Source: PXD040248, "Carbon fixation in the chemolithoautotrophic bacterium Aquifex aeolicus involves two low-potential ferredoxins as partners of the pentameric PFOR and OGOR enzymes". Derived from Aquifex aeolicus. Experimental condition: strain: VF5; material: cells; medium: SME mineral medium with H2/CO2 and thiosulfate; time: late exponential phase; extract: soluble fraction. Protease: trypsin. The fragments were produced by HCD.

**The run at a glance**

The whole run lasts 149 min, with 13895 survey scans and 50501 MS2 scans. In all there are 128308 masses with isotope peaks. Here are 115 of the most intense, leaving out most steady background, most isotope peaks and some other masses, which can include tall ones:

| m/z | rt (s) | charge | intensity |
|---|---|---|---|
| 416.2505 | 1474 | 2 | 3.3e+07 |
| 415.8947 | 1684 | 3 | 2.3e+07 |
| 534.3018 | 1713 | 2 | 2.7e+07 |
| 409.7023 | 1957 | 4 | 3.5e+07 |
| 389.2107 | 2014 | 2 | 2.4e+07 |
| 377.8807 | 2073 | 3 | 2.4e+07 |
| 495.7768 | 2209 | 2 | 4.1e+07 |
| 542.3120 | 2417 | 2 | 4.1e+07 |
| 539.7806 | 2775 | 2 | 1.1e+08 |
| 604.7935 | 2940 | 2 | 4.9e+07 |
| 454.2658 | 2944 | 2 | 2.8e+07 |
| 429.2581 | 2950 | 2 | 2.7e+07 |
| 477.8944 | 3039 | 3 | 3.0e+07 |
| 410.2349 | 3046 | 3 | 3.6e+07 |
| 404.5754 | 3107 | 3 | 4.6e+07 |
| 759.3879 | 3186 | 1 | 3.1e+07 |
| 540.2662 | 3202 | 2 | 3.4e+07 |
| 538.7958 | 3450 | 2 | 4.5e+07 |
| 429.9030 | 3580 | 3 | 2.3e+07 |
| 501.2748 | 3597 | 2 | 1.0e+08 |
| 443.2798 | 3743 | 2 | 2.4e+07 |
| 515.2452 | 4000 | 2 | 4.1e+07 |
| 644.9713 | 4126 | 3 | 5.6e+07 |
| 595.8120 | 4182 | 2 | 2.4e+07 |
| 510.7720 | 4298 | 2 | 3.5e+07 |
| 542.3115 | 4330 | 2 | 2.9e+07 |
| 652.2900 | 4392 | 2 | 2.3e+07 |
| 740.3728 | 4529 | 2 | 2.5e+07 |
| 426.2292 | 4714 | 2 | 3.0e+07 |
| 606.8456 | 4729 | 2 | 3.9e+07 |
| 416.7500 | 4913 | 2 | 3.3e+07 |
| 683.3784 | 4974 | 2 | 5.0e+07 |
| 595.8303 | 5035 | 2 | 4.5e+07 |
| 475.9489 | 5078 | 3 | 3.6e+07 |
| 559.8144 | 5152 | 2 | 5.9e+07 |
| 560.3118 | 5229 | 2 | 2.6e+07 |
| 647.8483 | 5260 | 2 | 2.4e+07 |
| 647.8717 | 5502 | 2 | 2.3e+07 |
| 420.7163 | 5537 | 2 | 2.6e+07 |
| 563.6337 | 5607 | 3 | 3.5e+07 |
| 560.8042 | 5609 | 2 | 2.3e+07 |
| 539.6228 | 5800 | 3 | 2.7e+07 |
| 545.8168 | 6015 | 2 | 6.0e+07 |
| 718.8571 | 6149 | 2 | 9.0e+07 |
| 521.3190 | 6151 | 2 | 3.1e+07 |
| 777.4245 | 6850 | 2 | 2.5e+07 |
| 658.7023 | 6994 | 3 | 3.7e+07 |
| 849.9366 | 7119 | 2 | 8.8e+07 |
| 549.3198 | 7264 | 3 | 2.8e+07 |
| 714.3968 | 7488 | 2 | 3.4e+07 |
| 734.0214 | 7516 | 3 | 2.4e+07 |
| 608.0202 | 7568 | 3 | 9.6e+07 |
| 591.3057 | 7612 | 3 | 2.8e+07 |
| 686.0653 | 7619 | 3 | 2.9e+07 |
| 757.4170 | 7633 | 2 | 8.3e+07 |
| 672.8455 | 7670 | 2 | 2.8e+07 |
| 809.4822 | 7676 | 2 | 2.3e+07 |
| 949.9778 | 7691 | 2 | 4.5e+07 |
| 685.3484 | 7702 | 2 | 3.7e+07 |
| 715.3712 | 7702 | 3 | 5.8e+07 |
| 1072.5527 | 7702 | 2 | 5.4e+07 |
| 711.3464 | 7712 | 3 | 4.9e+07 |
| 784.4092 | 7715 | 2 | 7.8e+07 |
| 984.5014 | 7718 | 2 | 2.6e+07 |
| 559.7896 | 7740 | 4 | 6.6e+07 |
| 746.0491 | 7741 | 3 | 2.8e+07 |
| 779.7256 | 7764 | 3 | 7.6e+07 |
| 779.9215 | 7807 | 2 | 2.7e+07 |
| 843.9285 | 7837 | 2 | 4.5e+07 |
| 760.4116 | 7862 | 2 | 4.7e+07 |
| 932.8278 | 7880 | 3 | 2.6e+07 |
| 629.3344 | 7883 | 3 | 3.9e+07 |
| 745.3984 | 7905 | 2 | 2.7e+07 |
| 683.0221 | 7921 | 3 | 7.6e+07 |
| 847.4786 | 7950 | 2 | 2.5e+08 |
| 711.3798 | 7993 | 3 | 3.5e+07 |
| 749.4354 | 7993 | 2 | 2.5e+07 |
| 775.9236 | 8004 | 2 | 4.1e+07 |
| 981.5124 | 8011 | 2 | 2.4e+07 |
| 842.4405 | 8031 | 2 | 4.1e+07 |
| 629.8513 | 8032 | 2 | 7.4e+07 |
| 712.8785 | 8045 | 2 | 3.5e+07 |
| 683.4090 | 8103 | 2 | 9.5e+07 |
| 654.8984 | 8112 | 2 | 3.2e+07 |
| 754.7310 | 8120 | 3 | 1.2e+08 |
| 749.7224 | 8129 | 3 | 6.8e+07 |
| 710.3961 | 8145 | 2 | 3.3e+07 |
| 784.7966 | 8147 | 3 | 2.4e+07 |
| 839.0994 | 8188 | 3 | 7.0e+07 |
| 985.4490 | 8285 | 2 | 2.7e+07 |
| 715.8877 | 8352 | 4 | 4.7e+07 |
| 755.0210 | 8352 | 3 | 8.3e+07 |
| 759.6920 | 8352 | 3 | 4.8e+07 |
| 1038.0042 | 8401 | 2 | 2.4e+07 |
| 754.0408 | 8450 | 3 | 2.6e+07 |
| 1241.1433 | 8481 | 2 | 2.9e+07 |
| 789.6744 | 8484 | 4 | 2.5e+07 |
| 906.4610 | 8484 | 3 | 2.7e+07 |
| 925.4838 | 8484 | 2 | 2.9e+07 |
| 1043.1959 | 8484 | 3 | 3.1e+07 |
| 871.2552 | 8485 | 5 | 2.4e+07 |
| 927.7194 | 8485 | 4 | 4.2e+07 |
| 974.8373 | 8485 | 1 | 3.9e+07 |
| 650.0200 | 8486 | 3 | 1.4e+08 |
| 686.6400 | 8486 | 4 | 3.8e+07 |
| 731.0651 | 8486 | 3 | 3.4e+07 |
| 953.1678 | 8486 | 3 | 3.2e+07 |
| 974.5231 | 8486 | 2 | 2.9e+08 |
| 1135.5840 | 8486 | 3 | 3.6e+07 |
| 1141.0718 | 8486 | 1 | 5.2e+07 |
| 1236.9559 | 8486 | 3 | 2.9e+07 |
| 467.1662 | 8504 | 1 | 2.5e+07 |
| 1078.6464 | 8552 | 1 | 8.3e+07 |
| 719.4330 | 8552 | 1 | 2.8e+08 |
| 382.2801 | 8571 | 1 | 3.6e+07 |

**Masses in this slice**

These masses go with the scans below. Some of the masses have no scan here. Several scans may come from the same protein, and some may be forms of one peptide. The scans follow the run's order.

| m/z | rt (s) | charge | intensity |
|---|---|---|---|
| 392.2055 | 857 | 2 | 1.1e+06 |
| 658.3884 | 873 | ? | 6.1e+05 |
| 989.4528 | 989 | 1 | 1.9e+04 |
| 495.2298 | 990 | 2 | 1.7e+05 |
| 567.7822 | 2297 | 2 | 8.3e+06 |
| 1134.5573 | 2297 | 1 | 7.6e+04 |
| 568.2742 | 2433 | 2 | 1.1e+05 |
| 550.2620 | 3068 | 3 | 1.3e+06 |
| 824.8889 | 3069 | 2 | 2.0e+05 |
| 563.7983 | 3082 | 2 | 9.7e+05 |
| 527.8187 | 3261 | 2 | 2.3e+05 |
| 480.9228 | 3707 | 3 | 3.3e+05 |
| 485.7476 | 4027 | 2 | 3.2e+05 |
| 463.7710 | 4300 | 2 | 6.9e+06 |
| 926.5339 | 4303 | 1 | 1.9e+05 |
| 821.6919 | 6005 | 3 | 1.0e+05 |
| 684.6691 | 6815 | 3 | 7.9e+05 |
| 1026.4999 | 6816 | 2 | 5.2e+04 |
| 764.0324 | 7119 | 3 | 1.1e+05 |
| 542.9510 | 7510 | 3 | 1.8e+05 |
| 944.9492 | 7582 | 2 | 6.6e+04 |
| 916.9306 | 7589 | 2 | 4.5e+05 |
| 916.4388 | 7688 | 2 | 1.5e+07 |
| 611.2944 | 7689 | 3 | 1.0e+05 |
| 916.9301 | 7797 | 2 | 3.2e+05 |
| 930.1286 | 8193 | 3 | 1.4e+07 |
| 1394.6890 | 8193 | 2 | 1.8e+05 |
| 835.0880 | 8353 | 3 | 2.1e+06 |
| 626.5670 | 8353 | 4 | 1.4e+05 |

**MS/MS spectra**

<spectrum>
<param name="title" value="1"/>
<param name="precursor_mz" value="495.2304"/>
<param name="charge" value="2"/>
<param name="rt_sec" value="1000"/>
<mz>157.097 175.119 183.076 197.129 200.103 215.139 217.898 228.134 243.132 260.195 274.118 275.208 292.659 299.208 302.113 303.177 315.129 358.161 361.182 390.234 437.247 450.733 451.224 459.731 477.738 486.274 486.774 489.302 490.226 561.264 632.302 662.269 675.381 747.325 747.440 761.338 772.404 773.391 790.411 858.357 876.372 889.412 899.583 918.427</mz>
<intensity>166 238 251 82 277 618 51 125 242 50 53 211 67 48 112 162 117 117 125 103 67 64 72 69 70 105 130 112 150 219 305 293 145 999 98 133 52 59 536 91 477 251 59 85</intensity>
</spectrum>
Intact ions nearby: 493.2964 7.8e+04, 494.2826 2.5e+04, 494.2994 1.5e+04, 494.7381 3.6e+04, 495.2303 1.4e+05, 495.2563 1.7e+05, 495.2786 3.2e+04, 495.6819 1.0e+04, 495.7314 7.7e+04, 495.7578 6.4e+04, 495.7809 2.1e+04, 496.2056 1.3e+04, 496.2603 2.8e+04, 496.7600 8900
Hits:
  IEDAAEADR: 99%
Protein: Type 2 topoisomerase subunit B (gyrB, O67137)
Annotated peaks: {"y(1)": 175.119, "y(3)": 361.182, "y(4)": 490.226, "y(5)": 561.264, "y(6)": 632.302, "y(7)": 747.325, "y(8)": 876.372, "b(2)": 243.132, "b(3)": 358.161, "y(8)-H2O": 858.357, "a(2)": 215.139}
Probably mixed in: AQDWVDKK, 2+, precursor 495.26. Ions: b(2) 200.103, y(2) 275.208, b(3) 315.129, y(3) 390.234, y(4) 489.302, y(5) 675.381, y(6) 790.411

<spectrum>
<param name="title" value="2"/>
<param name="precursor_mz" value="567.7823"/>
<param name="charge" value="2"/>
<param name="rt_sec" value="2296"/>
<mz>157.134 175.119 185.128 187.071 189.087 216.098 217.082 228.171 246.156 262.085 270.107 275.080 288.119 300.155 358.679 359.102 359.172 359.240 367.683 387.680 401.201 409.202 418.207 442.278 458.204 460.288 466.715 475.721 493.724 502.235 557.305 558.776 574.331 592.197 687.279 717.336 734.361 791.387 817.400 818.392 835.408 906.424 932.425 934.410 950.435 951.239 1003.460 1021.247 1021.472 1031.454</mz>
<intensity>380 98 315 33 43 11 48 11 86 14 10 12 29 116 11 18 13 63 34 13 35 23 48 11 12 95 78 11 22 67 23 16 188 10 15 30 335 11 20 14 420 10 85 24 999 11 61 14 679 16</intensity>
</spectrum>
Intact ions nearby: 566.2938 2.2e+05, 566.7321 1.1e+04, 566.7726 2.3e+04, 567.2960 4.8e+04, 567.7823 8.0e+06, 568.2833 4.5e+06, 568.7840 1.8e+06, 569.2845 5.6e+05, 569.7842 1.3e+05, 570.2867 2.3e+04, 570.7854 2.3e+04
Hits:
  IADTC(cam)NTLAR: 99%
Protein: Uncharacterized protein aq_1776 (aq_1776, O67652)
Annotated peaks: {"y(1)": 175.119, "y(2)": 246.156, "y(3)": 359.240, "y(4)": 460.288, "y(5)": 574.331, "y(6)": 734.361, "y(6)^2": 367.683, "y(7)": 835.408, "y(7)^2": 418.207, "y(8)": 950.435, "y(8)^2": 475.721, "y(9)": 1021.472, "b(2)": 185.128, "b(3)": 300.155, "b(4)": 401.201, "y(4)-H2O": 442.278, "y(5)-NH3": 557.305, "y(6)-NH3": 717.336, "y(6)-H2O^2": 358.679, "y(6)-NH3^2": 359.172, "y(7)-H2O": 817.400, "y(7)-H2O^2": 409.202, "y(8)-H2O": 932.425, "y(8)-H2O^2": 466.715, "y(9)-H2O": 1003.460, "y(9)-H2O^2": 502.235, "a(2)": 157.134, "precursor-H2O^2": 558.776, "AD internal": 187.071, "DT-CO internal": 189.087, "NT internal": 216.098, "DT internal": 217.082, "TC(cam) internal": 262.085, "ADT-H2O internal": 270.107, "C(cam)N internal": 275.080, "ADT internal": 288.119}

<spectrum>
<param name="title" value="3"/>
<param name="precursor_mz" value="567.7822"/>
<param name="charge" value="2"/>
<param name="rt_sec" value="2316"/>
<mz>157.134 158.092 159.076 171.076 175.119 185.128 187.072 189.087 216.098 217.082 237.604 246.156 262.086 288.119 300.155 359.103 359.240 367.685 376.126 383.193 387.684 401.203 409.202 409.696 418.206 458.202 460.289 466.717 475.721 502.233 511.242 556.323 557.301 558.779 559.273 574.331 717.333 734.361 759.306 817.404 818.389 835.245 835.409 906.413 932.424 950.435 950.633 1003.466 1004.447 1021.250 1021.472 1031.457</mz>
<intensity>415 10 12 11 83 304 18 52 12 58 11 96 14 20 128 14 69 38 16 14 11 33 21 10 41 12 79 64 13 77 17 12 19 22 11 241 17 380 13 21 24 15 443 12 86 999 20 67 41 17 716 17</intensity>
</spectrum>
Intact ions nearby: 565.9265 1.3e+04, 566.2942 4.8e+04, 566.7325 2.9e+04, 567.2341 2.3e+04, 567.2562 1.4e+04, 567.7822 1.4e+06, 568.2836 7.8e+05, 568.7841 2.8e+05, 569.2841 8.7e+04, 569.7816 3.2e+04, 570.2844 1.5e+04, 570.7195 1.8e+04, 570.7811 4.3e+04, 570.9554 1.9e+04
The same precursor as scan 2 and at about the same time. Shared peaks include scan 2's y(5), y(6), y(6)^2, y(7), y(7)^2, y(8), y(8)^2 and y(9).
Hits:
  IADTC(cam)NTLAR: 99%
Protein: Uncharacterized protein aq_1776 (aq_1776, O67652)
Annotated peaks: {"y(1)": 175.119, "y(2)": 246.156, "y(3)": 359.240, "y(4)": 460.289, "y(5)": 574.331, "y(6)": 734.361, "y(6)^2": 367.685, "y(7)": 835.409, "y(7)^2": 418.206, "y(8)": 950.435, "y(8)^2": 475.721, "y(9)": 1021.472, "y(9)^2": 511.242, "b(2)": 185.128, "b(3)": 300.155, "b(4)": 401.203, "y(1)-NH3": 158.092, "y(5)-H2O": 556.323, "y(5)-NH3": 557.301, "y(6)-NH3": 717.333, "y(7)-H2O": 817.404, "y(7)-NH3": 818.389, "y(7)-H2O^2": 409.202, "y(7)-NH3^2": 409.696, "y(8)-H2O": 932.424, "y(8)-H2O^2": 466.717, "y(9)-H2O": 1003.466, "y(9)-NH3": 1004.447, "y(9)-H2O^2": 502.233, "b(4)-H2O": 383.193, "a(2)": 157.134, "precursor-H2O^2": 558.779, "precursor-NH3^2": 559.273, "AD-CO internal": 159.076, "AD internal": 187.072, "DT-CO internal": 189.087, "NT internal": 216.098, "DT internal": 217.082, "TC(cam) internal": 262.086, "ADT internal": 288.119, "TC(cam)N internal": 376.126}

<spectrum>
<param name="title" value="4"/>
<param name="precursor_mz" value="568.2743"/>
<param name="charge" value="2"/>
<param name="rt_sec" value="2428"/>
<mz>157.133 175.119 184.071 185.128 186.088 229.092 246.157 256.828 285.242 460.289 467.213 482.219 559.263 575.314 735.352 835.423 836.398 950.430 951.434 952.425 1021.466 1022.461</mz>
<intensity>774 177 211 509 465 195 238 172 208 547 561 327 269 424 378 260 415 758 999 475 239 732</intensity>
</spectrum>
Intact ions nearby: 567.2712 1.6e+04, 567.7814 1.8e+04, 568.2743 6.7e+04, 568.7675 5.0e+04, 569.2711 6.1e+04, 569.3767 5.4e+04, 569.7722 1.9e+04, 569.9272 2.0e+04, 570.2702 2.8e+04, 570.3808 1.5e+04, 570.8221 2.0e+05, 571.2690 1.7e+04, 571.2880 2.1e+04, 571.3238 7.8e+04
Against scan 2, the neutral mass is about 0.98 Da heavier. The peaks in common include that scan's b(2), y(1), y(2) and y(4). Moved by the same mass: that scan's y(5) to 575.314, y(6) to 735.352, y(7) to 836.398, y(8) to 951.434, y(9) to 1022.461.
Hits:
  IADTC(cam)N(deam)TLAR: 99%
Protein: Uncharacterized protein aq_1776 (aq_1776, O67652)
Annotated peaks: {"y(1)": 175.119, "y(2)": 246.157, "y(4)": 460.289, "y(5)": 575.314, "y(6)": 735.352, "y(7)": 836.398, "y(8)": 951.434, "y(9)": 1022.461, "b(2)": 185.128, "y(8)-H2O^2": 467.213, "a(2)": 157.133, "precursor-H2O^2": 559.263}

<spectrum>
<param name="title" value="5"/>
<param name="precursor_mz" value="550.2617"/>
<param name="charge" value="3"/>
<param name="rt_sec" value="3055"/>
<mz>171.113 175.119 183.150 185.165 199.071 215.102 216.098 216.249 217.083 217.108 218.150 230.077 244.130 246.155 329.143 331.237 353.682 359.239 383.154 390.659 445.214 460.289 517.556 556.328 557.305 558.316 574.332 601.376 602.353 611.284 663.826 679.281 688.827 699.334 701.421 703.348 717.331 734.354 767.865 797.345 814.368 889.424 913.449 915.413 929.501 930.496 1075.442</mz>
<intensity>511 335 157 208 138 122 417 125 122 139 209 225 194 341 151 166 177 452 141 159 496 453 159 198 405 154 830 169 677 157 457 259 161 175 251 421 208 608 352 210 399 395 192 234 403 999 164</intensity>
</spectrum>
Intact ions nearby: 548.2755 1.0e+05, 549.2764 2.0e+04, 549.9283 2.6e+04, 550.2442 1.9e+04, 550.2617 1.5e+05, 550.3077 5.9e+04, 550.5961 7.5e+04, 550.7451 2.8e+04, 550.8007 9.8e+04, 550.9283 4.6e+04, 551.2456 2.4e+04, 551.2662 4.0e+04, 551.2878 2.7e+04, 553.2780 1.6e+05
Compared with scan 2, the neutral mass is about 514.21 Da heavier. Recurring here: scan 2's y(1), y(2), y(3), y(4), y(5) and y(6). Shifted by that mass: scan 2's b(2) to 699.334 (b(6) here), b(3) to 814.368 (b(7) here), b(4) to 915.413 (b(8) here).
Hits:
  NEDRIADTC(cam)NTLAR: 99%
Protein: Uncharacterized protein aq_1776 (aq_1776, O67652)
Annotated peaks: {"y(1)": 175.119, "y(2)": 246.155, "y(3)": 359.239, "y(4)": 460.289, "y(5)": 574.332, "y(6)": 734.354, "y(12)^2": 703.348, "y(13)^2": 767.865, "b(6)": 699.334, "b(7)": 814.368, "b(8)": 915.413, "b(9)": 1075.442, "y(5)-H2O": 556.328, "y(5)-NH3": 557.305, "y(6)-NH3": 717.331, "b(5)-NH3": 611.284, "b(7)-NH3": 797.345, "a(2)": 216.098, "DT-H2O internal": 199.071, "DT internal": 217.083}

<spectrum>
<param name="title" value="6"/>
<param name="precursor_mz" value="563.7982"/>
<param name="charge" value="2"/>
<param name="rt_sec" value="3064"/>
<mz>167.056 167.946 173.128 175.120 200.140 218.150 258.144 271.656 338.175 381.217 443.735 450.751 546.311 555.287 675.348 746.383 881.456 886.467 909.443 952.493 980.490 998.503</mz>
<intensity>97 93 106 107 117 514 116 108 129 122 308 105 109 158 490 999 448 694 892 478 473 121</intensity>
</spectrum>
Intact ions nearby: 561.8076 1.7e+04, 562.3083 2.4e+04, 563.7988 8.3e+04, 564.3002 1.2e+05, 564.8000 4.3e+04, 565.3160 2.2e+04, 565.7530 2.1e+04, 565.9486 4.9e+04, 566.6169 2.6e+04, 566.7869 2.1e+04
Hits:
  REFIEAYAK: 99%
Protein: Type 2 topoisomerase subunit B (gyrB, O67137)
Annotated peaks: {"y(2)": 218.150, "y(3)": 381.217, "b(4)": 546.311, "b(5)": 675.348, "b(5)^2": 338.175, "b(6)": 746.383, "b(7)": 909.443, "b(8)": 980.490, "y(2)-H2O": 200.140, "y(8)-H2O": 952.493, "a(7)": 881.456, "precursor-NH3^2": 555.287}

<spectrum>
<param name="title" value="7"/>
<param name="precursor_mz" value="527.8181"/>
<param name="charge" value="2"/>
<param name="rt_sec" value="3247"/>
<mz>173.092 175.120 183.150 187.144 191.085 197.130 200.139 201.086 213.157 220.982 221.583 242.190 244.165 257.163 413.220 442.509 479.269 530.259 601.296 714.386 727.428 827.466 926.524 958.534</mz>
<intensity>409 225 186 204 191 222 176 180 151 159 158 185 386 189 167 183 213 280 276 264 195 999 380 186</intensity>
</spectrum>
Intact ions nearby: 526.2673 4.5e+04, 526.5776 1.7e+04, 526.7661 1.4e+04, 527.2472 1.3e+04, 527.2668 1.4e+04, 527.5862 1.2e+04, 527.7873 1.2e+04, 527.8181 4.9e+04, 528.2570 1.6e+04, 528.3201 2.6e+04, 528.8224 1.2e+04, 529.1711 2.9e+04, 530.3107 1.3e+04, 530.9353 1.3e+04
Hits:
  KVILAGYYK: 99%
Protein: Uncharacterized protein aq_1776 (aq_1776, O67652)
Annotated peaks: {"y(4)": 530.259, "y(5)": 601.296, "y(6)": 714.386, "y(7)": 827.466, "y(8)": 926.524}

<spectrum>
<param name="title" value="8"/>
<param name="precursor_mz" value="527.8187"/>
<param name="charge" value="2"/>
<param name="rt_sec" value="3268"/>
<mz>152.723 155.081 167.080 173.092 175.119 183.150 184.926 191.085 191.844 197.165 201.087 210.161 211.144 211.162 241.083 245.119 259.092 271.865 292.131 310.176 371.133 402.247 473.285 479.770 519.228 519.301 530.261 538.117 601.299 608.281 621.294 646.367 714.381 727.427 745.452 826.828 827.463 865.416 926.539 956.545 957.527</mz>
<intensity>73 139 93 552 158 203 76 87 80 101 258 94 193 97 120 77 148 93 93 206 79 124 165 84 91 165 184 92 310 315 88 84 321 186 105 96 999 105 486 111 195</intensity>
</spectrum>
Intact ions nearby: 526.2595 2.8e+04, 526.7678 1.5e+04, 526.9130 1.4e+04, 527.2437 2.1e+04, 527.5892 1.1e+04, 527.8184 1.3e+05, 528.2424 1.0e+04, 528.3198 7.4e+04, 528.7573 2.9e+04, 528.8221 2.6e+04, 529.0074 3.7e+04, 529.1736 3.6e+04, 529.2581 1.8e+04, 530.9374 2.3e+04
The same precursor as scan 7 and at about the same time. Shared peaks include scan 7's y(4), y(5), y(6), y(7) and y(8).
Hits:
  KVILAGYYK: 99%
Protein: Uncharacterized protein aq_1776 (aq_1776, O67652)
Annotated peaks: {"y(2)": 310.176, "y(4)": 530.261, "y(5)": 601.299, "y(6)": 714.381, "y(7)": 827.463, "y(8)": 926.539, "b(7)": 745.452, "b(2)-H2O": 210.161, "b(2)-NH3": 211.144, "precursor-NH3^2": 519.301, "AGY internal": 292.131}

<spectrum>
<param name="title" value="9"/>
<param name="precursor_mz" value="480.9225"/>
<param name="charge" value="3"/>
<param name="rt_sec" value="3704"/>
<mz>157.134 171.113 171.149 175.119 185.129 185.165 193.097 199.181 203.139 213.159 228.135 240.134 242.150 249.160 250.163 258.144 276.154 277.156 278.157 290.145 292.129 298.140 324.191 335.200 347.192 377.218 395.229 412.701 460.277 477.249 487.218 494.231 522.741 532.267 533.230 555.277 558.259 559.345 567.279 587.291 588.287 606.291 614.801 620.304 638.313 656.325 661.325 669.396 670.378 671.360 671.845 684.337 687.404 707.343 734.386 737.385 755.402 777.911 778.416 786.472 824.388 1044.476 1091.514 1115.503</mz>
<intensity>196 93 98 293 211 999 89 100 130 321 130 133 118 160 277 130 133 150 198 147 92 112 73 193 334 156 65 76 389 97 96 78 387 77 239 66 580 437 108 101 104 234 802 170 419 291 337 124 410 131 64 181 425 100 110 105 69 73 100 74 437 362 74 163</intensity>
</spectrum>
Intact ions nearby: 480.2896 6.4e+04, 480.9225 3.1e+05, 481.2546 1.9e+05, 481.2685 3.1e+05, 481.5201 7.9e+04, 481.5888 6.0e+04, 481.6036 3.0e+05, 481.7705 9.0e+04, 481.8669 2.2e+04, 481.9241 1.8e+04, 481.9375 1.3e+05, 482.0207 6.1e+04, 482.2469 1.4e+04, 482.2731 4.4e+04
Hits:
  VILAGYYKNEDR: 99%
Protein: Uncharacterized protein aq_1776 (aq_1776, O67652)
Annotated peaks: {"y(1)": 175.119, "y(2)": 290.145, "y(4)": 533.230, "y(5)": 661.325, "y(6)": 824.388, "y(6)^2": 412.701, "y(7)^2": 494.231, "y(8)": 1044.476, "y(8)^2": 522.741, "y(9)": 1115.503, "y(9)^2": 558.259, "y(10)^2": 614.801, "b(2)": 213.159, "y(10)-NH3^2": 606.291, "a(2)": 185.165, "LA-CO internal": 157.134, "LA internal": 185.129, "LAG internal": 242.150, "AGY internal": 292.129, "KNED internal": 487.218}
Probably mixed in: EKTPEAVQVLAEK, 3+, precursor 481.27. Ions: b(2) 258.144, y(2) 276.154, y(3) 347.192, y(4) 460.277, y(5) 559.345, b(6) 656.325, y(6) 687.404, y(7) 786.472

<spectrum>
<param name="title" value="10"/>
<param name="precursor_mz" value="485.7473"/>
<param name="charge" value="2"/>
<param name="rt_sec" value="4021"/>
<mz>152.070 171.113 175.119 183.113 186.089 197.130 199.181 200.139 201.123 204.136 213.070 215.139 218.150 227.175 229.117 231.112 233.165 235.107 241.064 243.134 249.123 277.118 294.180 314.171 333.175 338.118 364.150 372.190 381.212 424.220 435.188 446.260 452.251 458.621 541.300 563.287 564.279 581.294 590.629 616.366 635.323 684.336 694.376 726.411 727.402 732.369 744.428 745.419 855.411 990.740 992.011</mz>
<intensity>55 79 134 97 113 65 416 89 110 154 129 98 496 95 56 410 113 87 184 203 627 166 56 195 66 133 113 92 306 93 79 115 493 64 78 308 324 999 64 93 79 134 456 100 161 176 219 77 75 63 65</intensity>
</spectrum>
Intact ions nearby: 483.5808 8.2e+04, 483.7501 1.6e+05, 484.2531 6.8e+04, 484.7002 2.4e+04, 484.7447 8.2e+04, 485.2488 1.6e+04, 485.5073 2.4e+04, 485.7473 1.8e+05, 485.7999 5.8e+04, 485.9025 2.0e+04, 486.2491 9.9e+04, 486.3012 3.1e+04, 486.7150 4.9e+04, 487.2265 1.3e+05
Hits:
  EFIEAYAK: 99%
Protein: Type 2 topoisomerase subunit B (gyrB, O67137)
Annotated peaks: {"y(2)": 218.150, "y(3)": 381.212, "y(4)": 452.251, "y(5)": 581.294, "y(6)": 694.376, "b(2)": 277.118, "y(2)-H2O": 200.139, "y(2)-NH3": 201.123, "y(5)-H2O": 563.287, "b(3)-H2O": 372.190, "a(2)": 249.123, "IE-CO internal": 215.139, "AY internal": 235.107, "IE internal": 243.134, "IEA internal": 314.171, "EAY internal": 364.150, "EAYA internal": 435.188}
Probably mixed in: IIQAVLEGK, 2+, precursor 485.80. Ions: y(2) 204.136, b(2) 227.175, y(3) 333.175, y(4) 446.260, y(6) 616.366, y(7) 744.428

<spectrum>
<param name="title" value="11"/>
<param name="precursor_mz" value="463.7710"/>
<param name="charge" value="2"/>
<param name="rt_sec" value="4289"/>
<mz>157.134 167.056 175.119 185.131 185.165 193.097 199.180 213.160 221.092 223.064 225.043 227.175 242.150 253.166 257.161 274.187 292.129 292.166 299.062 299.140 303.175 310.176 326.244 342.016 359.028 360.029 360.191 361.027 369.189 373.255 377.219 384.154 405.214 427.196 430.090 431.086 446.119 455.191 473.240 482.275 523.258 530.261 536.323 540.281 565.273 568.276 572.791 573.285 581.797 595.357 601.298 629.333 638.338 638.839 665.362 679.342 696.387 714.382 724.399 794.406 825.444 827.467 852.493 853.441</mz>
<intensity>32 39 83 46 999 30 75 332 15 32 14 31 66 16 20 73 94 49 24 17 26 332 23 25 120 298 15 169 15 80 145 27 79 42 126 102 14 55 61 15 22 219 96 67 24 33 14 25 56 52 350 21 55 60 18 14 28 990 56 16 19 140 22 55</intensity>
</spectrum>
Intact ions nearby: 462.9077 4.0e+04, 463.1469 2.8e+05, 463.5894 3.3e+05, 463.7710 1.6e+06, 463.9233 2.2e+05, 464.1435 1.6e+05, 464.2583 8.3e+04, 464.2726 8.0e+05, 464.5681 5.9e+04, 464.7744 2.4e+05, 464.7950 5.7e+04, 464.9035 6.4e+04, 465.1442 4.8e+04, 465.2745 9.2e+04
Compared with scan 7, the neutral mass is about 128.09 Da lighter. Shared peaks include that scan's y(4), y(5), y(6) and y(7).
Hits:
  VILAGYYK: 99%
Protein: Uncharacterized protein aq_1776 (aq_1776, O67652)
Annotated peaks: {"y(2)": 310.176, "y(3)": 473.240, "y(4)": 530.261, "y(5)": 601.298, "y(6)": 714.382, "y(7)": 827.467, "b(2)": 213.160, "b(3)": 326.244, "y(2)-H2O": 292.166, "a(2)": 185.165, "LA-CO internal": 157.134, "LA internal": 185.131, "GY-CO internal": 193.097, "GY internal": 221.092, "LAG internal": 242.150, "AGY internal": 292.129, "GYY internal": 384.154, "LAGY internal": 405.214, "AGYY internal": 455.191}
Probably mixed in: LIRPDEEYVVR, 3+, precursor 463.59. Ions: y(1) 175.119, b(2) 227.175, y(2) 274.187, y(3) 373.255, y(4) 536.323, b(5) 595.357, y(5) 665.362, b(6) 724.399, y(6) 794.406, b(7) 853.441

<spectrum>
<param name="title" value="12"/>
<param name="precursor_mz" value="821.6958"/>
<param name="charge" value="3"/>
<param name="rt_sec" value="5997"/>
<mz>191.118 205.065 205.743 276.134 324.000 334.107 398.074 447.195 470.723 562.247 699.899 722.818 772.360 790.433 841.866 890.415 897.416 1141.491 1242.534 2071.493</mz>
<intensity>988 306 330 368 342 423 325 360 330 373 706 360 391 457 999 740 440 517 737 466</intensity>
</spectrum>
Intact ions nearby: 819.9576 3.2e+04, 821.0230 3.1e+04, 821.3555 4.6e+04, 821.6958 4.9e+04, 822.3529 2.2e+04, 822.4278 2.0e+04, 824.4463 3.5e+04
Hits:
  AFGM(ox)ELNPDEVTDEVNNHNGDK isolated at M+2: 60%
Protein: Uncharacterized protein aq_1776 (aq_1776, O67652), if the peptide is right
Annotated peaks: {"y(8)": 897.416, "y(10)": 1141.491, "y(11)": 1242.534, "y(15)^2": 841.866, "b(3)": 276.134, "y(10)-H2O^2": 562.247, "a(2)": 191.118, "GM(ox) internal": 205.065, "GM(ox)E internal": 334.107}

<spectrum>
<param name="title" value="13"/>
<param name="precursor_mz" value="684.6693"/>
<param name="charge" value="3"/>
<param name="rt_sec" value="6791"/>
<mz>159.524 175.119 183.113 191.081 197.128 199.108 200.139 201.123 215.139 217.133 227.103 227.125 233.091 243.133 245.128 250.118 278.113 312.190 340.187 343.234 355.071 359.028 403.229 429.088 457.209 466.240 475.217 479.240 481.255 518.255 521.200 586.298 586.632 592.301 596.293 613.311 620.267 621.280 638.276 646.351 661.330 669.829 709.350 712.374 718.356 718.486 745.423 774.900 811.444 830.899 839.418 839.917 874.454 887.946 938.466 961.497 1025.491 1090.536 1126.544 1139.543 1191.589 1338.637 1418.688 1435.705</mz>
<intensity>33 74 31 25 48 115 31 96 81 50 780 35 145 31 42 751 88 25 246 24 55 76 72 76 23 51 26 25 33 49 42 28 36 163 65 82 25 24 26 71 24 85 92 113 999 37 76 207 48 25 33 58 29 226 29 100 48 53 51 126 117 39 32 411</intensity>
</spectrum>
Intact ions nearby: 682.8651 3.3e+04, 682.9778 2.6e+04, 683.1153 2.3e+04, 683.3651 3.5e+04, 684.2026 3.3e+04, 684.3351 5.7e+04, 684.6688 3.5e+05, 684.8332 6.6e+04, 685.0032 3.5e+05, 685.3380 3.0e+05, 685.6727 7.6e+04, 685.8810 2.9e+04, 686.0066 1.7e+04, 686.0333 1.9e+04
Hits:
  NYPEIPFTESEVKDVER: 99%
Protein: Uncharacterized protein aq_1776 (aq_1776, O67652)
Annotated peaks: {"y(1)": 175.119, "y(3)": 403.229, "y(4)": 518.255, "y(5)": 646.351, "y(6)": 745.423, "y(7)": 874.454, "y(8)": 961.497, "y(8)^2": 481.255, "y(9)": 1090.536, "y(10)": 1191.589, "y(10)^2": 596.293, "y(11)": 1338.637, "y(11)^2": 669.829, "y(12)": 1435.705, "y(12)^2": 718.356, "y(13)^2": 774.900, "y(14)^2": 839.418, "y(15)^2": 887.946, "y(15)^3": 592.301, "b(2)": 278.113, "y(12)-NH3": 1418.688, "y(12)-H2O^2": 709.350, "y(14)-NH3^2": 830.899, "a(2)": 250.118, "PE-CO internal": 199.108, "EI-CO internal": 215.139, "PF-CO internal": 217.133, "PE internal": 227.103, "EI internal": 243.133, "PF internal": 245.128, "PEI internal": 340.187, "PFTE internal": 475.217, "y(14)^2 isotope": 839.917}

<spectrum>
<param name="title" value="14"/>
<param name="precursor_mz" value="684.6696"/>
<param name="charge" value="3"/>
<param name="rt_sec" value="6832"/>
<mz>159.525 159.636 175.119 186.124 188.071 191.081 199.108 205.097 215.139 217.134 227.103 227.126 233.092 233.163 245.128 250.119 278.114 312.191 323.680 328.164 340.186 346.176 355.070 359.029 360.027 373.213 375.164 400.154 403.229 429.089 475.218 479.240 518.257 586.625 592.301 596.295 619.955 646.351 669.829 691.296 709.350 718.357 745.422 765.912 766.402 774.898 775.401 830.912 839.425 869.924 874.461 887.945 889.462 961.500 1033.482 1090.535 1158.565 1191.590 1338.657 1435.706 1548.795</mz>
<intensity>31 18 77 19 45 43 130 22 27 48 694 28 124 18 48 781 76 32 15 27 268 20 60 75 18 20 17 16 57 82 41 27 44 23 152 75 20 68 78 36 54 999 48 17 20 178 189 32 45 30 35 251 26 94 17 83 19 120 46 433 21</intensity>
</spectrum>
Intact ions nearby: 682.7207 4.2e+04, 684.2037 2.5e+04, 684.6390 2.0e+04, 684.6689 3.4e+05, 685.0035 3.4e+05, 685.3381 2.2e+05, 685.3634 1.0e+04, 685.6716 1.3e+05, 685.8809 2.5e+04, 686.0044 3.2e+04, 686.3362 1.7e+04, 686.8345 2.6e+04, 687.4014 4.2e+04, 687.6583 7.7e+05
Same precursor as scan 13. Shared peaks include scan 13's y(11), y(11)^2, y(12), y(12)^2, y(13)^2, y(14)^2, y(15)^2 and y(15)^3.
Hits:
  NYPEIPFTESEVKDVER: 99%
Protein: Uncharacterized protein aq_1776 (aq_1776, O67652)
Annotated peaks: {"y(1)": 175.119, "y(3)": 403.229, "y(4)": 518.257, "y(5)": 646.351, "y(5)^2": 323.680, "y(6)": 745.422, "y(6)^2": 373.213, "y(7)": 874.461, "y(8)": 961.500, "y(9)": 1090.535, "y(10)": 1191.590, "y(10)^2": 596.295, "y(11)": 1338.657, "y(11)^2": 669.829, "y(12)": 1435.706, "y(12)^2": 718.357, "y(13)": 1548.795, "y(13)^2": 774.898, "y(14)^2": 839.425, "y(15)^2": 887.945, "y(15)^3": 592.301, "b(2)": 278.114, "b(3)": 375.164, "y(12)-H2O^2": 709.350, "y(14)-NH3^2": 830.912, "a(2)": 250.119, "PE-CO internal": 199.108, "PF-CO internal": 217.134, "PE internal": 227.103, "PF internal": 245.128, "PFT-H2O internal": 328.164, "PEI internal": 340.186, "PFT internal": 346.176, "PFTE internal": 475.218, "PFTESE internal": 691.296, "y(13)^2 isotope": 775.401}

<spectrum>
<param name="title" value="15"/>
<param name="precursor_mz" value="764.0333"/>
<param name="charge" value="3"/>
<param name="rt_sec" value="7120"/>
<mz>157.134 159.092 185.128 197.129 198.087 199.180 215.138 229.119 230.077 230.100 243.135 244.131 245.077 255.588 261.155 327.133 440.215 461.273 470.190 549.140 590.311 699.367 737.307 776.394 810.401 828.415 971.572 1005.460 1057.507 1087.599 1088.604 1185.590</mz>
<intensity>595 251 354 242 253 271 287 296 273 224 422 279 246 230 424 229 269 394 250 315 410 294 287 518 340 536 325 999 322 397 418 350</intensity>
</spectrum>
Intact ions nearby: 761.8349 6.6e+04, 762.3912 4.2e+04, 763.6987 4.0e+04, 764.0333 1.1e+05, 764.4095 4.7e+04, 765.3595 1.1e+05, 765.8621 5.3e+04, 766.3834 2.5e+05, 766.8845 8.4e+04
Hits:
  EAEKAGIEIDEVNDWESLNK isolated at M+1: 90%
Protein: Uncharacterized protein aq_1776 (aq_1776, O67652)
Annotated peaks: {"y(2)": 261.155, "y(4)": 461.273, "y(5)": 590.311, "y(6)": 776.394, "y(8)": 1005.460, "b(7)": 699.367, "b(8)": 828.415, "y(2)-NH3": 244.131, "b(4)-H2O": 440.215, "b(8)-H2O": 810.401, "IE-CO internal": 215.138, "ID internal": 229.119, "ND internal": 230.077, "IE internal": 243.135, "DE internal": 245.077, "immonium W": 159.092}

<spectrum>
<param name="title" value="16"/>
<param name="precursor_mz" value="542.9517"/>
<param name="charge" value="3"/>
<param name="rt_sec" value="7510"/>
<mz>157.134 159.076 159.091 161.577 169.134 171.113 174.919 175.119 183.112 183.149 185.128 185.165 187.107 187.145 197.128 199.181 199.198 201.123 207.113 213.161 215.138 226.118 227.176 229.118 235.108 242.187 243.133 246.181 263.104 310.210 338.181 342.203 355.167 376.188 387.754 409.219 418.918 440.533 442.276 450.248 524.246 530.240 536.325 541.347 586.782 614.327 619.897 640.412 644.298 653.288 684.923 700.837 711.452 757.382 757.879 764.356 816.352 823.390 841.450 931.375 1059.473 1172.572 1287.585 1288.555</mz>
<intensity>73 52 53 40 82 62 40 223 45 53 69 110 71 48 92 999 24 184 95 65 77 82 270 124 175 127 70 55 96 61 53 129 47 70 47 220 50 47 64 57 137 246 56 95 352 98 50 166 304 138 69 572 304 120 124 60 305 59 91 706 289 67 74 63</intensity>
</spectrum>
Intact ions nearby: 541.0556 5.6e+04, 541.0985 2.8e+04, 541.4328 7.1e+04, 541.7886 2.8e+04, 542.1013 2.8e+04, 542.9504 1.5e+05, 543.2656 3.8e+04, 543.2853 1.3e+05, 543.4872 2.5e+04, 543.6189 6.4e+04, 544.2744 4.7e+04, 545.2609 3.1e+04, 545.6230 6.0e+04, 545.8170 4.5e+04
Hits:
  LLIDLKDYEDAYR: 99%
Protein: Type 2 topoisomerase subunit B (gyrB, O67137)
Annotated peaks: {"y(1)": 175.119, "y(2)": 338.181, "y(3)": 409.219, "y(4)": 524.246, "y(5)": 653.288, "y(6)": 816.352, "y(7)": 931.375, "y(8)": 1059.473, "y(8)^2": 530.240, "y(9)^2": 586.782, "y(10)": 1287.585, "y(10)^2": 644.298, "y(11)^2": 700.837, "y(12)^2": 757.382, "b(2)": 227.176, "a(2)": 199.181, "ID-CO internal": 201.123, "AY-CO internal": 207.113, "ID internal": 229.118, "AY internal": 235.108, "LK internal": 242.187, "LID internal": 342.203, "y(12)^2 isotope": 757.879}
Probably mixed in: DFIAVVPGIR, 2+, precursor 543.82. Ions: b(2) 263.104, b(3) 376.188, y(4) 442.276, y(5) 541.347, y(6) 640.412, y(7) 711.452

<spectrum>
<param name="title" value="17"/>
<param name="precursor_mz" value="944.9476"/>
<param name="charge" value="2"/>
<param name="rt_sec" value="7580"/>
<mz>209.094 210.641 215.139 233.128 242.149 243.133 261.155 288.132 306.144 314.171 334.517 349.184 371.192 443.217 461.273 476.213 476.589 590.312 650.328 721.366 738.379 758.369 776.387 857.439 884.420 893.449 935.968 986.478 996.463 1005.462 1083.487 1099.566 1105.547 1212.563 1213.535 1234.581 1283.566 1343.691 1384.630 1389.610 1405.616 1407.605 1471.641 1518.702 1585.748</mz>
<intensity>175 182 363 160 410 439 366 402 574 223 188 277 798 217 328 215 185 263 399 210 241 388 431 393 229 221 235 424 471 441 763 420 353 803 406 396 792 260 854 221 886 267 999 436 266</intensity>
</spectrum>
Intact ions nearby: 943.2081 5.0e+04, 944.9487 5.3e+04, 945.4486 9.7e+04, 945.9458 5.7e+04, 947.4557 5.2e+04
Hits:
  AGIEID(cam)EVNDWESLNK: 45%
  AGIEIDE(cam)VNDWESLNK: 30%
Positional isomers that this scan does not fully resolve.
Protein: Uncharacterized protein aq_1776 (aq_1776, O67652), if the peptide is right
Annotated peaks (first sequence): {"y(2)": 261.155, "y(4)": 461.273, "y(5)": 590.312, "y(6)": 776.387, "y(8)": 1005.462, "y(11)": 1405.616, "y(12)": 1518.702, "b(3)": 242.149, "b(4)": 371.192}

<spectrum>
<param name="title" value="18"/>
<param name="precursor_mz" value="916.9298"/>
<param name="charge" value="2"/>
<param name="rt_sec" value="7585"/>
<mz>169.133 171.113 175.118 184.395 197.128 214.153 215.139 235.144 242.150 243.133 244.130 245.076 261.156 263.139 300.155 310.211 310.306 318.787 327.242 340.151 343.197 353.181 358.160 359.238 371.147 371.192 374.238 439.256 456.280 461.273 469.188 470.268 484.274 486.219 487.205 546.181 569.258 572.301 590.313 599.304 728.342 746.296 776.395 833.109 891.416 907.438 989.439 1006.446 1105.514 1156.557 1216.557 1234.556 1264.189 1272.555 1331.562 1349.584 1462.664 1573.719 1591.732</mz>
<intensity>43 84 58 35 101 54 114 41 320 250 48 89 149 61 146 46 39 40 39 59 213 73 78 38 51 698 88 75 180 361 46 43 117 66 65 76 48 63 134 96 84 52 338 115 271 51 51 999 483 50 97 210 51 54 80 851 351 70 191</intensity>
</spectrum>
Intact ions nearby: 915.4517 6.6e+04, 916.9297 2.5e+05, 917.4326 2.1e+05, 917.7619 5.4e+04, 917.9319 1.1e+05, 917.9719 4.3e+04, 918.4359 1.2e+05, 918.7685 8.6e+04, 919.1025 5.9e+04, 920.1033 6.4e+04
Hits:
  AGIEIDEVN(deam)DWESLNK: 99%
Protein: Uncharacterized protein aq_1776 (aq_1776, O67652)
Annotated peaks: {"y(2)": 261.156, "y(3)": 374.238, "y(4)": 461.273, "y(5)": 590.313, "y(6)": 776.395, "y(7)": 891.416, "y(8)": 1006.446, "y(9)": 1105.514, "y(10)": 1234.556, "y(11)": 1349.584, "y(12)": 1462.664, "y(13)": 1591.732, "b(3)": 242.150, "b(4)": 371.192, "b(5)": 484.274, "b(6)": 599.304, "b(7)": 728.342, "y(2)-NH3": 244.130, "y(5)-H2O": 572.301, "y(10)-H2O": 1216.557, "y(11)-H2O": 1331.562, "y(13)-H2O": 1573.719, "b(4)-H2O": 353.181, "a(3)": 214.153, "a(4)": 343.197, "a(5)": 456.280, "GI internal": 171.113, "IE-CO internal": 215.139, "IE internal": 243.133, "DE internal": 245.076, "GIE internal": 300.155, "EID-H2O internal": 340.151, "EID internal": 358.160, "EIDE internal": 487.205, "N(deam)DWE internal": 546.181}

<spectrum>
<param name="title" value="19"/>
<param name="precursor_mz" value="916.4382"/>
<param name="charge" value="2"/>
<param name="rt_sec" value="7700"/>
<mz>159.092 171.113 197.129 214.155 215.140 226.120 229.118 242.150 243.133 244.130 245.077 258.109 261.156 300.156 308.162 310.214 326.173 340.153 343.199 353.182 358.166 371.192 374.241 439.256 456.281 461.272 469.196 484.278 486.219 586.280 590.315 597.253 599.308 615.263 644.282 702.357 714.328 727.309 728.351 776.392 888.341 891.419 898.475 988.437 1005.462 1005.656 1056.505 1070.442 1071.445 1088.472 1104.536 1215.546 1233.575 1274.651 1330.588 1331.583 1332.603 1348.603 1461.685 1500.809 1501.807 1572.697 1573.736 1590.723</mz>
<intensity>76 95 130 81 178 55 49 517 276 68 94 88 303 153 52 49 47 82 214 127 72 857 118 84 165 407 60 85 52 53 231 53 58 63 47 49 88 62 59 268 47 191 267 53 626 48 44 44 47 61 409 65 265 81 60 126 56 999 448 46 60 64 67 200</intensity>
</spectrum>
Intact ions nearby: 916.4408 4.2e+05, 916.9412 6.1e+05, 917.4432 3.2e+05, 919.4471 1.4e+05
Relative to scan 18, the neutral mass is about 0.98 Da lighter. Shared peaks include scan 18's b(6), b(7), y(2), y(3), y(4), y(5), y(6) and y(7). Shifted by that mass: scan 18's y(8) to 1005.462, y(9) to 1104.536, y(10) to 1233.575, y(11) to 1348.603, y(12) to 1461.685.
Hits:
  AGIEIDEVNDWESLNK: 99%
Protein: Uncharacterized protein aq_1776 (aq_1776, O67652)
Annotated peaks: {"y(2)": 261.156, "y(3)": 374.241, "y(4)": 461.272, "y(5)": 590.315, "y(6)": 776.392, "y(7)": 891.419, "y(8)": 1005.462, "y(9)": 1104.536, "y(10)": 1233.575, "y(11)": 1348.603, "y(12)": 1461.685, "y(13)": 1590.723, "b(3)": 242.150, "b(4)": 371.192, "b(5)": 484.278, "b(6)": 599.308, "b(7)": 728.351, "y(2)-NH3": 244.130, "y(8)-NH3": 988.437, "y(11)-H2O": 1330.588, "y(11)-NH3": 1331.583, "b(4)-H2O": 353.182, "a(3)": 214.155, "a(4)": 343.199, "a(5)": 456.281, "GI internal": 171.113, "IE-CO internal": 215.140, "ID internal": 229.118, "IE internal": 243.133, "DE internal": 245.077, "GIE internal": 300.156, "immonium W": 159.092}

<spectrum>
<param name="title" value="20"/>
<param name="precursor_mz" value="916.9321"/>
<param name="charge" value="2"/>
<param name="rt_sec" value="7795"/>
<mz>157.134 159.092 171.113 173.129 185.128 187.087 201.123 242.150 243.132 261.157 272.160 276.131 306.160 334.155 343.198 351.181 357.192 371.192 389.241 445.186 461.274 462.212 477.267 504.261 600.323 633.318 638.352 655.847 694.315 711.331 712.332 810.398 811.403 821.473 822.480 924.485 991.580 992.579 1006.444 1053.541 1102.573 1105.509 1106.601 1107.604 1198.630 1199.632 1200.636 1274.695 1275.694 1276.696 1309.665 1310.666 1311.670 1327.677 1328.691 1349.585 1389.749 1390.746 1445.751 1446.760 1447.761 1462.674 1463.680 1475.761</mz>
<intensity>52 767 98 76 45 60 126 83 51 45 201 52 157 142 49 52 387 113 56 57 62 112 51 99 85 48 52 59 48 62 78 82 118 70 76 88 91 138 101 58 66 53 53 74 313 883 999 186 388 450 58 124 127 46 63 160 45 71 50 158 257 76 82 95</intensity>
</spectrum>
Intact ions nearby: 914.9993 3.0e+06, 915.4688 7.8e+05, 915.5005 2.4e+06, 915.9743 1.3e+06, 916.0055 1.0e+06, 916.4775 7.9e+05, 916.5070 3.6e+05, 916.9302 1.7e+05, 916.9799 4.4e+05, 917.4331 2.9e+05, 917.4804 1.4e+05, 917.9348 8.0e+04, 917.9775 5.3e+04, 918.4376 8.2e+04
Same precursor as scan 18, but 4 min later. Recurring here: that scan's b(3), b(4), y(2), y(4), y(8), y(9), y(11) and y(12).
Hits:
  AGIEIDEVN(deam)DWESLNK: 75%
Protein: Uncharacterized protein aq_1776 (aq_1776, O67652), if the peptide is right
Annotated peaks: {"y(2)": 261.157, "y(4)": 461.274, "y(8)": 1006.444, "y(9)": 1105.509, "y(11)": 1349.585, "y(12)": 1462.674, "b(3)": 242.150, "b(4)": 371.192, "a(4)": 343.198, "immonium W": 159.092, "y(12) isotope": 1463.680}

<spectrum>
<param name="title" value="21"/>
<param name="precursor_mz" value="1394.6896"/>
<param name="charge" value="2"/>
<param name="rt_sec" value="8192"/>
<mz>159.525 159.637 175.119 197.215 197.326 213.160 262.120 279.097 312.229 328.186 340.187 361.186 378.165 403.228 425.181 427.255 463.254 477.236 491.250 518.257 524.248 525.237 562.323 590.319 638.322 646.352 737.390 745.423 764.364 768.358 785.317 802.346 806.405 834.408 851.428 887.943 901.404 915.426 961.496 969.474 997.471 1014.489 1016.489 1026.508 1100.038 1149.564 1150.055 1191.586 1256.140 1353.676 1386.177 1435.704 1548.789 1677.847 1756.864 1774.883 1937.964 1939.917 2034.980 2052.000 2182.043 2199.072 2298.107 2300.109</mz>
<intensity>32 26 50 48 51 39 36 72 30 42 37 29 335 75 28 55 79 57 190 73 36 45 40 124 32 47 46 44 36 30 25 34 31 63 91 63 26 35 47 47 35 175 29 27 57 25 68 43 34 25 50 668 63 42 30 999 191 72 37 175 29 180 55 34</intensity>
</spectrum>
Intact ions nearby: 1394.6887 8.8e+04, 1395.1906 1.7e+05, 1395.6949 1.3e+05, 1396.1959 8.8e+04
Compared with scan 14, this peptide measures about 736.38 Da heavier. The peaks in common include that scan's y(4), y(5), y(6), y(8), y(10), y(12), y(13) and y(15)^2. Moved by the same mass: that scan's b(2) to 1014.489 (b(8) here).
Hits:
  YDVIVFNYPEIPFTESEVKDVER: 99%
Protein: Uncharacterized protein aq_1776 (aq_1776, O67652)
Annotated peaks: {"y(1)": 175.119, "y(3)": 403.228, "y(4)": 518.257, "y(5)": 646.352, "y(6)": 745.423, "y(8)": 961.496, "y(10)": 1191.586, "y(12)": 1435.704, "y(13)": 1548.789, "y(14)": 1677.847, "y(15)": 1774.883, "y(15)^2": 887.943, "y(16)": 1937.964, "y(16)^2": 969.474, "y(17)": 2052.000, "y(17)^2": 1026.508, "y(18)": 2199.072, "y(18)^2": 1100.038, "y(19)": 2298.107, "y(19)^2": 1149.564, "b(2)": 279.097, "b(3)": 378.165, "b(4)": 491.250, "b(5)": 590.319, "b(6)": 737.390, "b(7)": 851.428, "b(8)": 1014.489, "b(11)": 1353.676, "y(15)-H2O": 1756.864, "y(17)-NH3": 2034.980, "y(18)-NH3": 2182.043, "b(7)-NH3": 834.408, "b(8)-NH3": 997.471, "a(4)": 463.254, "a(5)": 562.323, "precursor-NH3^2": 1386.177, "VI internal": 213.160, "FN internal": 262.120, "VIV internal": 312.229, "DVI internal": 328.186, "PEI internal": 340.187, "VFN internal": 361.186, "FNY internal": 425.181, "DVIV internal": 427.255, "VFNY internal": 524.248}

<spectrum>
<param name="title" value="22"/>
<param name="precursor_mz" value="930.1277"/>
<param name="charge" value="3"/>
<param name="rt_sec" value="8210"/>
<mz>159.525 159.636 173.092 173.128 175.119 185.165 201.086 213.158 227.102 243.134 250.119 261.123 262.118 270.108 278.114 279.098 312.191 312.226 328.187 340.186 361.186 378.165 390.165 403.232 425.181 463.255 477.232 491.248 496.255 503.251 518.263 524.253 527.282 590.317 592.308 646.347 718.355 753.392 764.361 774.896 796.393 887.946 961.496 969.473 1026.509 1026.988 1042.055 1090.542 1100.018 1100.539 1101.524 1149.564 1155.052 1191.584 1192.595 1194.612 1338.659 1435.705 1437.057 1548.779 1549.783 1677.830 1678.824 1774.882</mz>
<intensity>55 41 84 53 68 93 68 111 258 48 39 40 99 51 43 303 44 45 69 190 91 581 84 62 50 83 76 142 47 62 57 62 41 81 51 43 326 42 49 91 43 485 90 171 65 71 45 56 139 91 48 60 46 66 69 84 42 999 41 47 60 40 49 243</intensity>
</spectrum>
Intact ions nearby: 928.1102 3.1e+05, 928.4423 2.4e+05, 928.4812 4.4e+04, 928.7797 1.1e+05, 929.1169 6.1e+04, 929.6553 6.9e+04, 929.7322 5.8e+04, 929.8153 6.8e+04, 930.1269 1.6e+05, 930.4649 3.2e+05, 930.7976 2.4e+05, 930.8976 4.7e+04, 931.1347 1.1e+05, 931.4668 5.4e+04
The same neutral mass as scan 21, in a different charge state and at about the same time. Recurring here: that scan's y(13), y(14), y(15), y(15)^2, y(16)^2, y(17)^2, y(18)^2 and y(19)^2.
Hits:
  YDVIVFNYPEIPFTESEVKDVER: 99%
Protein: Uncharacterized protein aq_1776 (aq_1776, O67652)
Annotated peaks: {"y(1)": 175.119, "y(3)": 403.232, "y(4)": 518.263, "y(5)": 646.347, "y(8)": 961.496, "y(9)": 1090.542, "y(10)": 1191.584, "y(11)": 1338.659, "y(12)": 1435.705, "y(12)^2": 718.355, "y(13)": 1548.779, "y(13)^2": 774.896, "y(14)": 1677.830, "y(15)": 1774.882, "y(15)^2": 887.946, "y(16)^2": 969.473, "y(17)^2": 1026.509, "y(18)^2": 1100.018, "y(19)^2": 1149.564, "b(2)": 279.098, "b(3)": 378.165, "b(4)": 491.248, "b(5)": 590.317, "a(4)": 463.255, "VI-CO internal": 185.165, "VI internal": 213.158, "PE internal": 227.102, "EI internal": 243.134, "NY-CO internal": 250.119, "YP internal": 261.123, "FN internal": 262.118, "NY internal": 278.114, "VIV internal": 312.226, "DVI internal": 328.187, "PEI internal": 340.186, "VFN internal": 361.186, "YPE internal": 390.165, "FNY internal": 425.181, "YPEI internal": 503.251, "VFNY internal": 524.253, "y(10) isotope": 1192.595, "y(13) isotope": 1549.783, "y(14) isotope": 1678.824}

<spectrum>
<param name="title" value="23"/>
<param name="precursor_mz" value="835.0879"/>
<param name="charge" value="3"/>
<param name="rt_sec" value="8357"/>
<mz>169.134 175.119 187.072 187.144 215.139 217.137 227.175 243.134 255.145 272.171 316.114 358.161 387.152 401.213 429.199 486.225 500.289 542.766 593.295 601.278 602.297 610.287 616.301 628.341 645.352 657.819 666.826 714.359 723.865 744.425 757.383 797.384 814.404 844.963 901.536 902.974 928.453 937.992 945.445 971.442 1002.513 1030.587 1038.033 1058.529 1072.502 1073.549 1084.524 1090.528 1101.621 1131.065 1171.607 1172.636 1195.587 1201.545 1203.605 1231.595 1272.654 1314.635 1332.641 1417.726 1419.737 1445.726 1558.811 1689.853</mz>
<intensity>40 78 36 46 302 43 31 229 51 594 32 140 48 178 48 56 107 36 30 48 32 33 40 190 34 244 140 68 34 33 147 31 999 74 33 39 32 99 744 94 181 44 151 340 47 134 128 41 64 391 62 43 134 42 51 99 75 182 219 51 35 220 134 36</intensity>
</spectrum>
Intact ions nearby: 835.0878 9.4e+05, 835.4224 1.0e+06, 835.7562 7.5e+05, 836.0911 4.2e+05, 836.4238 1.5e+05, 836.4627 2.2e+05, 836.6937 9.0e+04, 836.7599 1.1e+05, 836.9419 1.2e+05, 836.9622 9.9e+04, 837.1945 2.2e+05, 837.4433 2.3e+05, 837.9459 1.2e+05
Against scan 1, the neutral mass is about 1513.80 Da heavier. Shared peaks include scan 1's b(2), b(3) and y(1).
Hits:
  IEDAAEADRIFTILMGEQVEPR: 99%
Protein: Type 2 topoisomerase subunit B (gyrB, O67137)
Annotated peaks: {"y(1)": 175.119, "y(2)": 272.171, "y(3)": 401.213, "y(5)": 628.341, "y(6)": 757.383, "y(7)": 814.404, "y(8)": 945.445, "y(9)": 1058.529, "y(10)": 1171.607, "y(11)": 1272.654, "y(12)": 1419.737, "y(14)^2": 844.963, "y(16)^2": 937.992, "y(17)^2": 1002.513, "y(18)^2": 1038.033, "y(19)^2": 1073.549, "y(20)^2": 1131.065, "y(21)^2": 1195.587, "b(2)": 243.134, "b(3)": 358.161, "b(4)": 429.199, "b(9)": 971.442, "b(9)^2": 486.225, "b(10)": 1084.524, "b(10)^2": 542.766, "b(11)": 1231.595, "b(11)^2": 616.301, "b(12)": 1332.641, "b(12)^2": 666.826, "b(13)": 1445.726, "b(14)": 1558.811, "b(15)": 1689.853, "y(2)-NH3": 255.145, "y(7)-NH3": 797.384, "b(12)-H2O": 1314.635, "b(12)-H2O^2": 657.819, "b(13)-H2O^2": 714.359, "a(2)": 215.139, "a(11)": 1203.605, "a(13)": 1417.726, "DA internal": 187.072, "IL internal": 227.175, "EDA internal": 316.114, "EDAA internal": 387.152}

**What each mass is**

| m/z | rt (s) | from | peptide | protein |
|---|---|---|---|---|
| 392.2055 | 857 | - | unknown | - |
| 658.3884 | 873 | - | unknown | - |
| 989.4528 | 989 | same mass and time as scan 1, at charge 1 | IEDAAEADR | gyrB |
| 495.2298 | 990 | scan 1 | IEDAAEADR | gyrB |
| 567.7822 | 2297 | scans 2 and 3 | IADTC(cam)NTLAR | aq_1776 |
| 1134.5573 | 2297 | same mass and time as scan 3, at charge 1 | IADTC(cam)NTLAR | aq_1776 |
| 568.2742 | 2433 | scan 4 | IADTC(cam)N(deam)TLAR | aq_1776 |
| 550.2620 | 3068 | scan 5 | NEDRIADTC(cam)NTLAR | aq_1776 |
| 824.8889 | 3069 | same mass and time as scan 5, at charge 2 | NEDRIADTC(cam)NTLAR | aq_1776 |
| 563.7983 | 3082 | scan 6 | REFIEAYAK | gyrB |
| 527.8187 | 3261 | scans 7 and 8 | KVILAGYYK | aq_1776 |
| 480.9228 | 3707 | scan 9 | VILAGYYKNEDR | aq_1776 |
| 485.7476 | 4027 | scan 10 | EFIEAYAK | gyrB |
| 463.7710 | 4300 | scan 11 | VILAGYYK | aq_1776 |
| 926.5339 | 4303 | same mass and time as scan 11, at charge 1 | VILAGYYK | aq_1776 |
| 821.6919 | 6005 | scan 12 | AFGM(ox)ELNPDEVTDEVNNHNGDK isolated at M+2 (uncertain) | aq_1776, if the peptide is right |
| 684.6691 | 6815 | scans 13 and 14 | NYPEIPFTESEVKDVER | aq_1776 |
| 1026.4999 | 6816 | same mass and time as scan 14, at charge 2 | NYPEIPFTESEVKDVER | aq_1776 |
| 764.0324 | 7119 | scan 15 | EAEKAGIEIDEVNDWESLNK isolated at M+1 | aq_1776 |
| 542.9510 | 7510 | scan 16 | LLIDLKDYEDAYR | gyrB |
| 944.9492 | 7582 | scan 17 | AGIEID(cam)EVNDWESLNK (only a guess) | aq_1776, if the peptide is right |
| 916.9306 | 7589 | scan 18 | AGIEIDEVN(deam)DWESLNK | aq_1776 |
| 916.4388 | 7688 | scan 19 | AGIEIDEVNDWESLNK | aq_1776 |
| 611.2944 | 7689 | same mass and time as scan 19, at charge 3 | AGIEIDEVNDWESLNK | aq_1776 |
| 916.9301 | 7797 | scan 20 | AGIEIDEVN(deam)DWESLNK (uncertain) | aq_1776, if the peptide is right |
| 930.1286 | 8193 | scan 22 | YDVIVFNYPEIPFTESEVKDVER | aq_1776 |
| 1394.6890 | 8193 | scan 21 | YDVIVFNYPEIPFTESEVKDVER | aq_1776 |
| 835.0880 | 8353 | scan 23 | IEDAAEADRIFTILMGEQVEPR | gyrB |
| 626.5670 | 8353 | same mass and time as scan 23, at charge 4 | IEDAAEADRIFTILMGEQVEPR | gyrB |

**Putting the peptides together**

- Scans 1, 6, 10, 16 and 23: 5 peptides of Type 2 topoisomerase subunit B (gyrB, O67137). These scans cover residues 586-598 and 755-785 of its 792 residues.
- Scans 2, 3, 4, 5, 7, 8, 9, 11, 13, 14, 15, 18, 19, 21 and 22: 9 peptides of Uncharacterized protein aq_1776 (aq_1776, O67652). These scans cover residues 28-70 and 78-100 of its 236 residues. Scans 12, 17 and 20 may belong here too.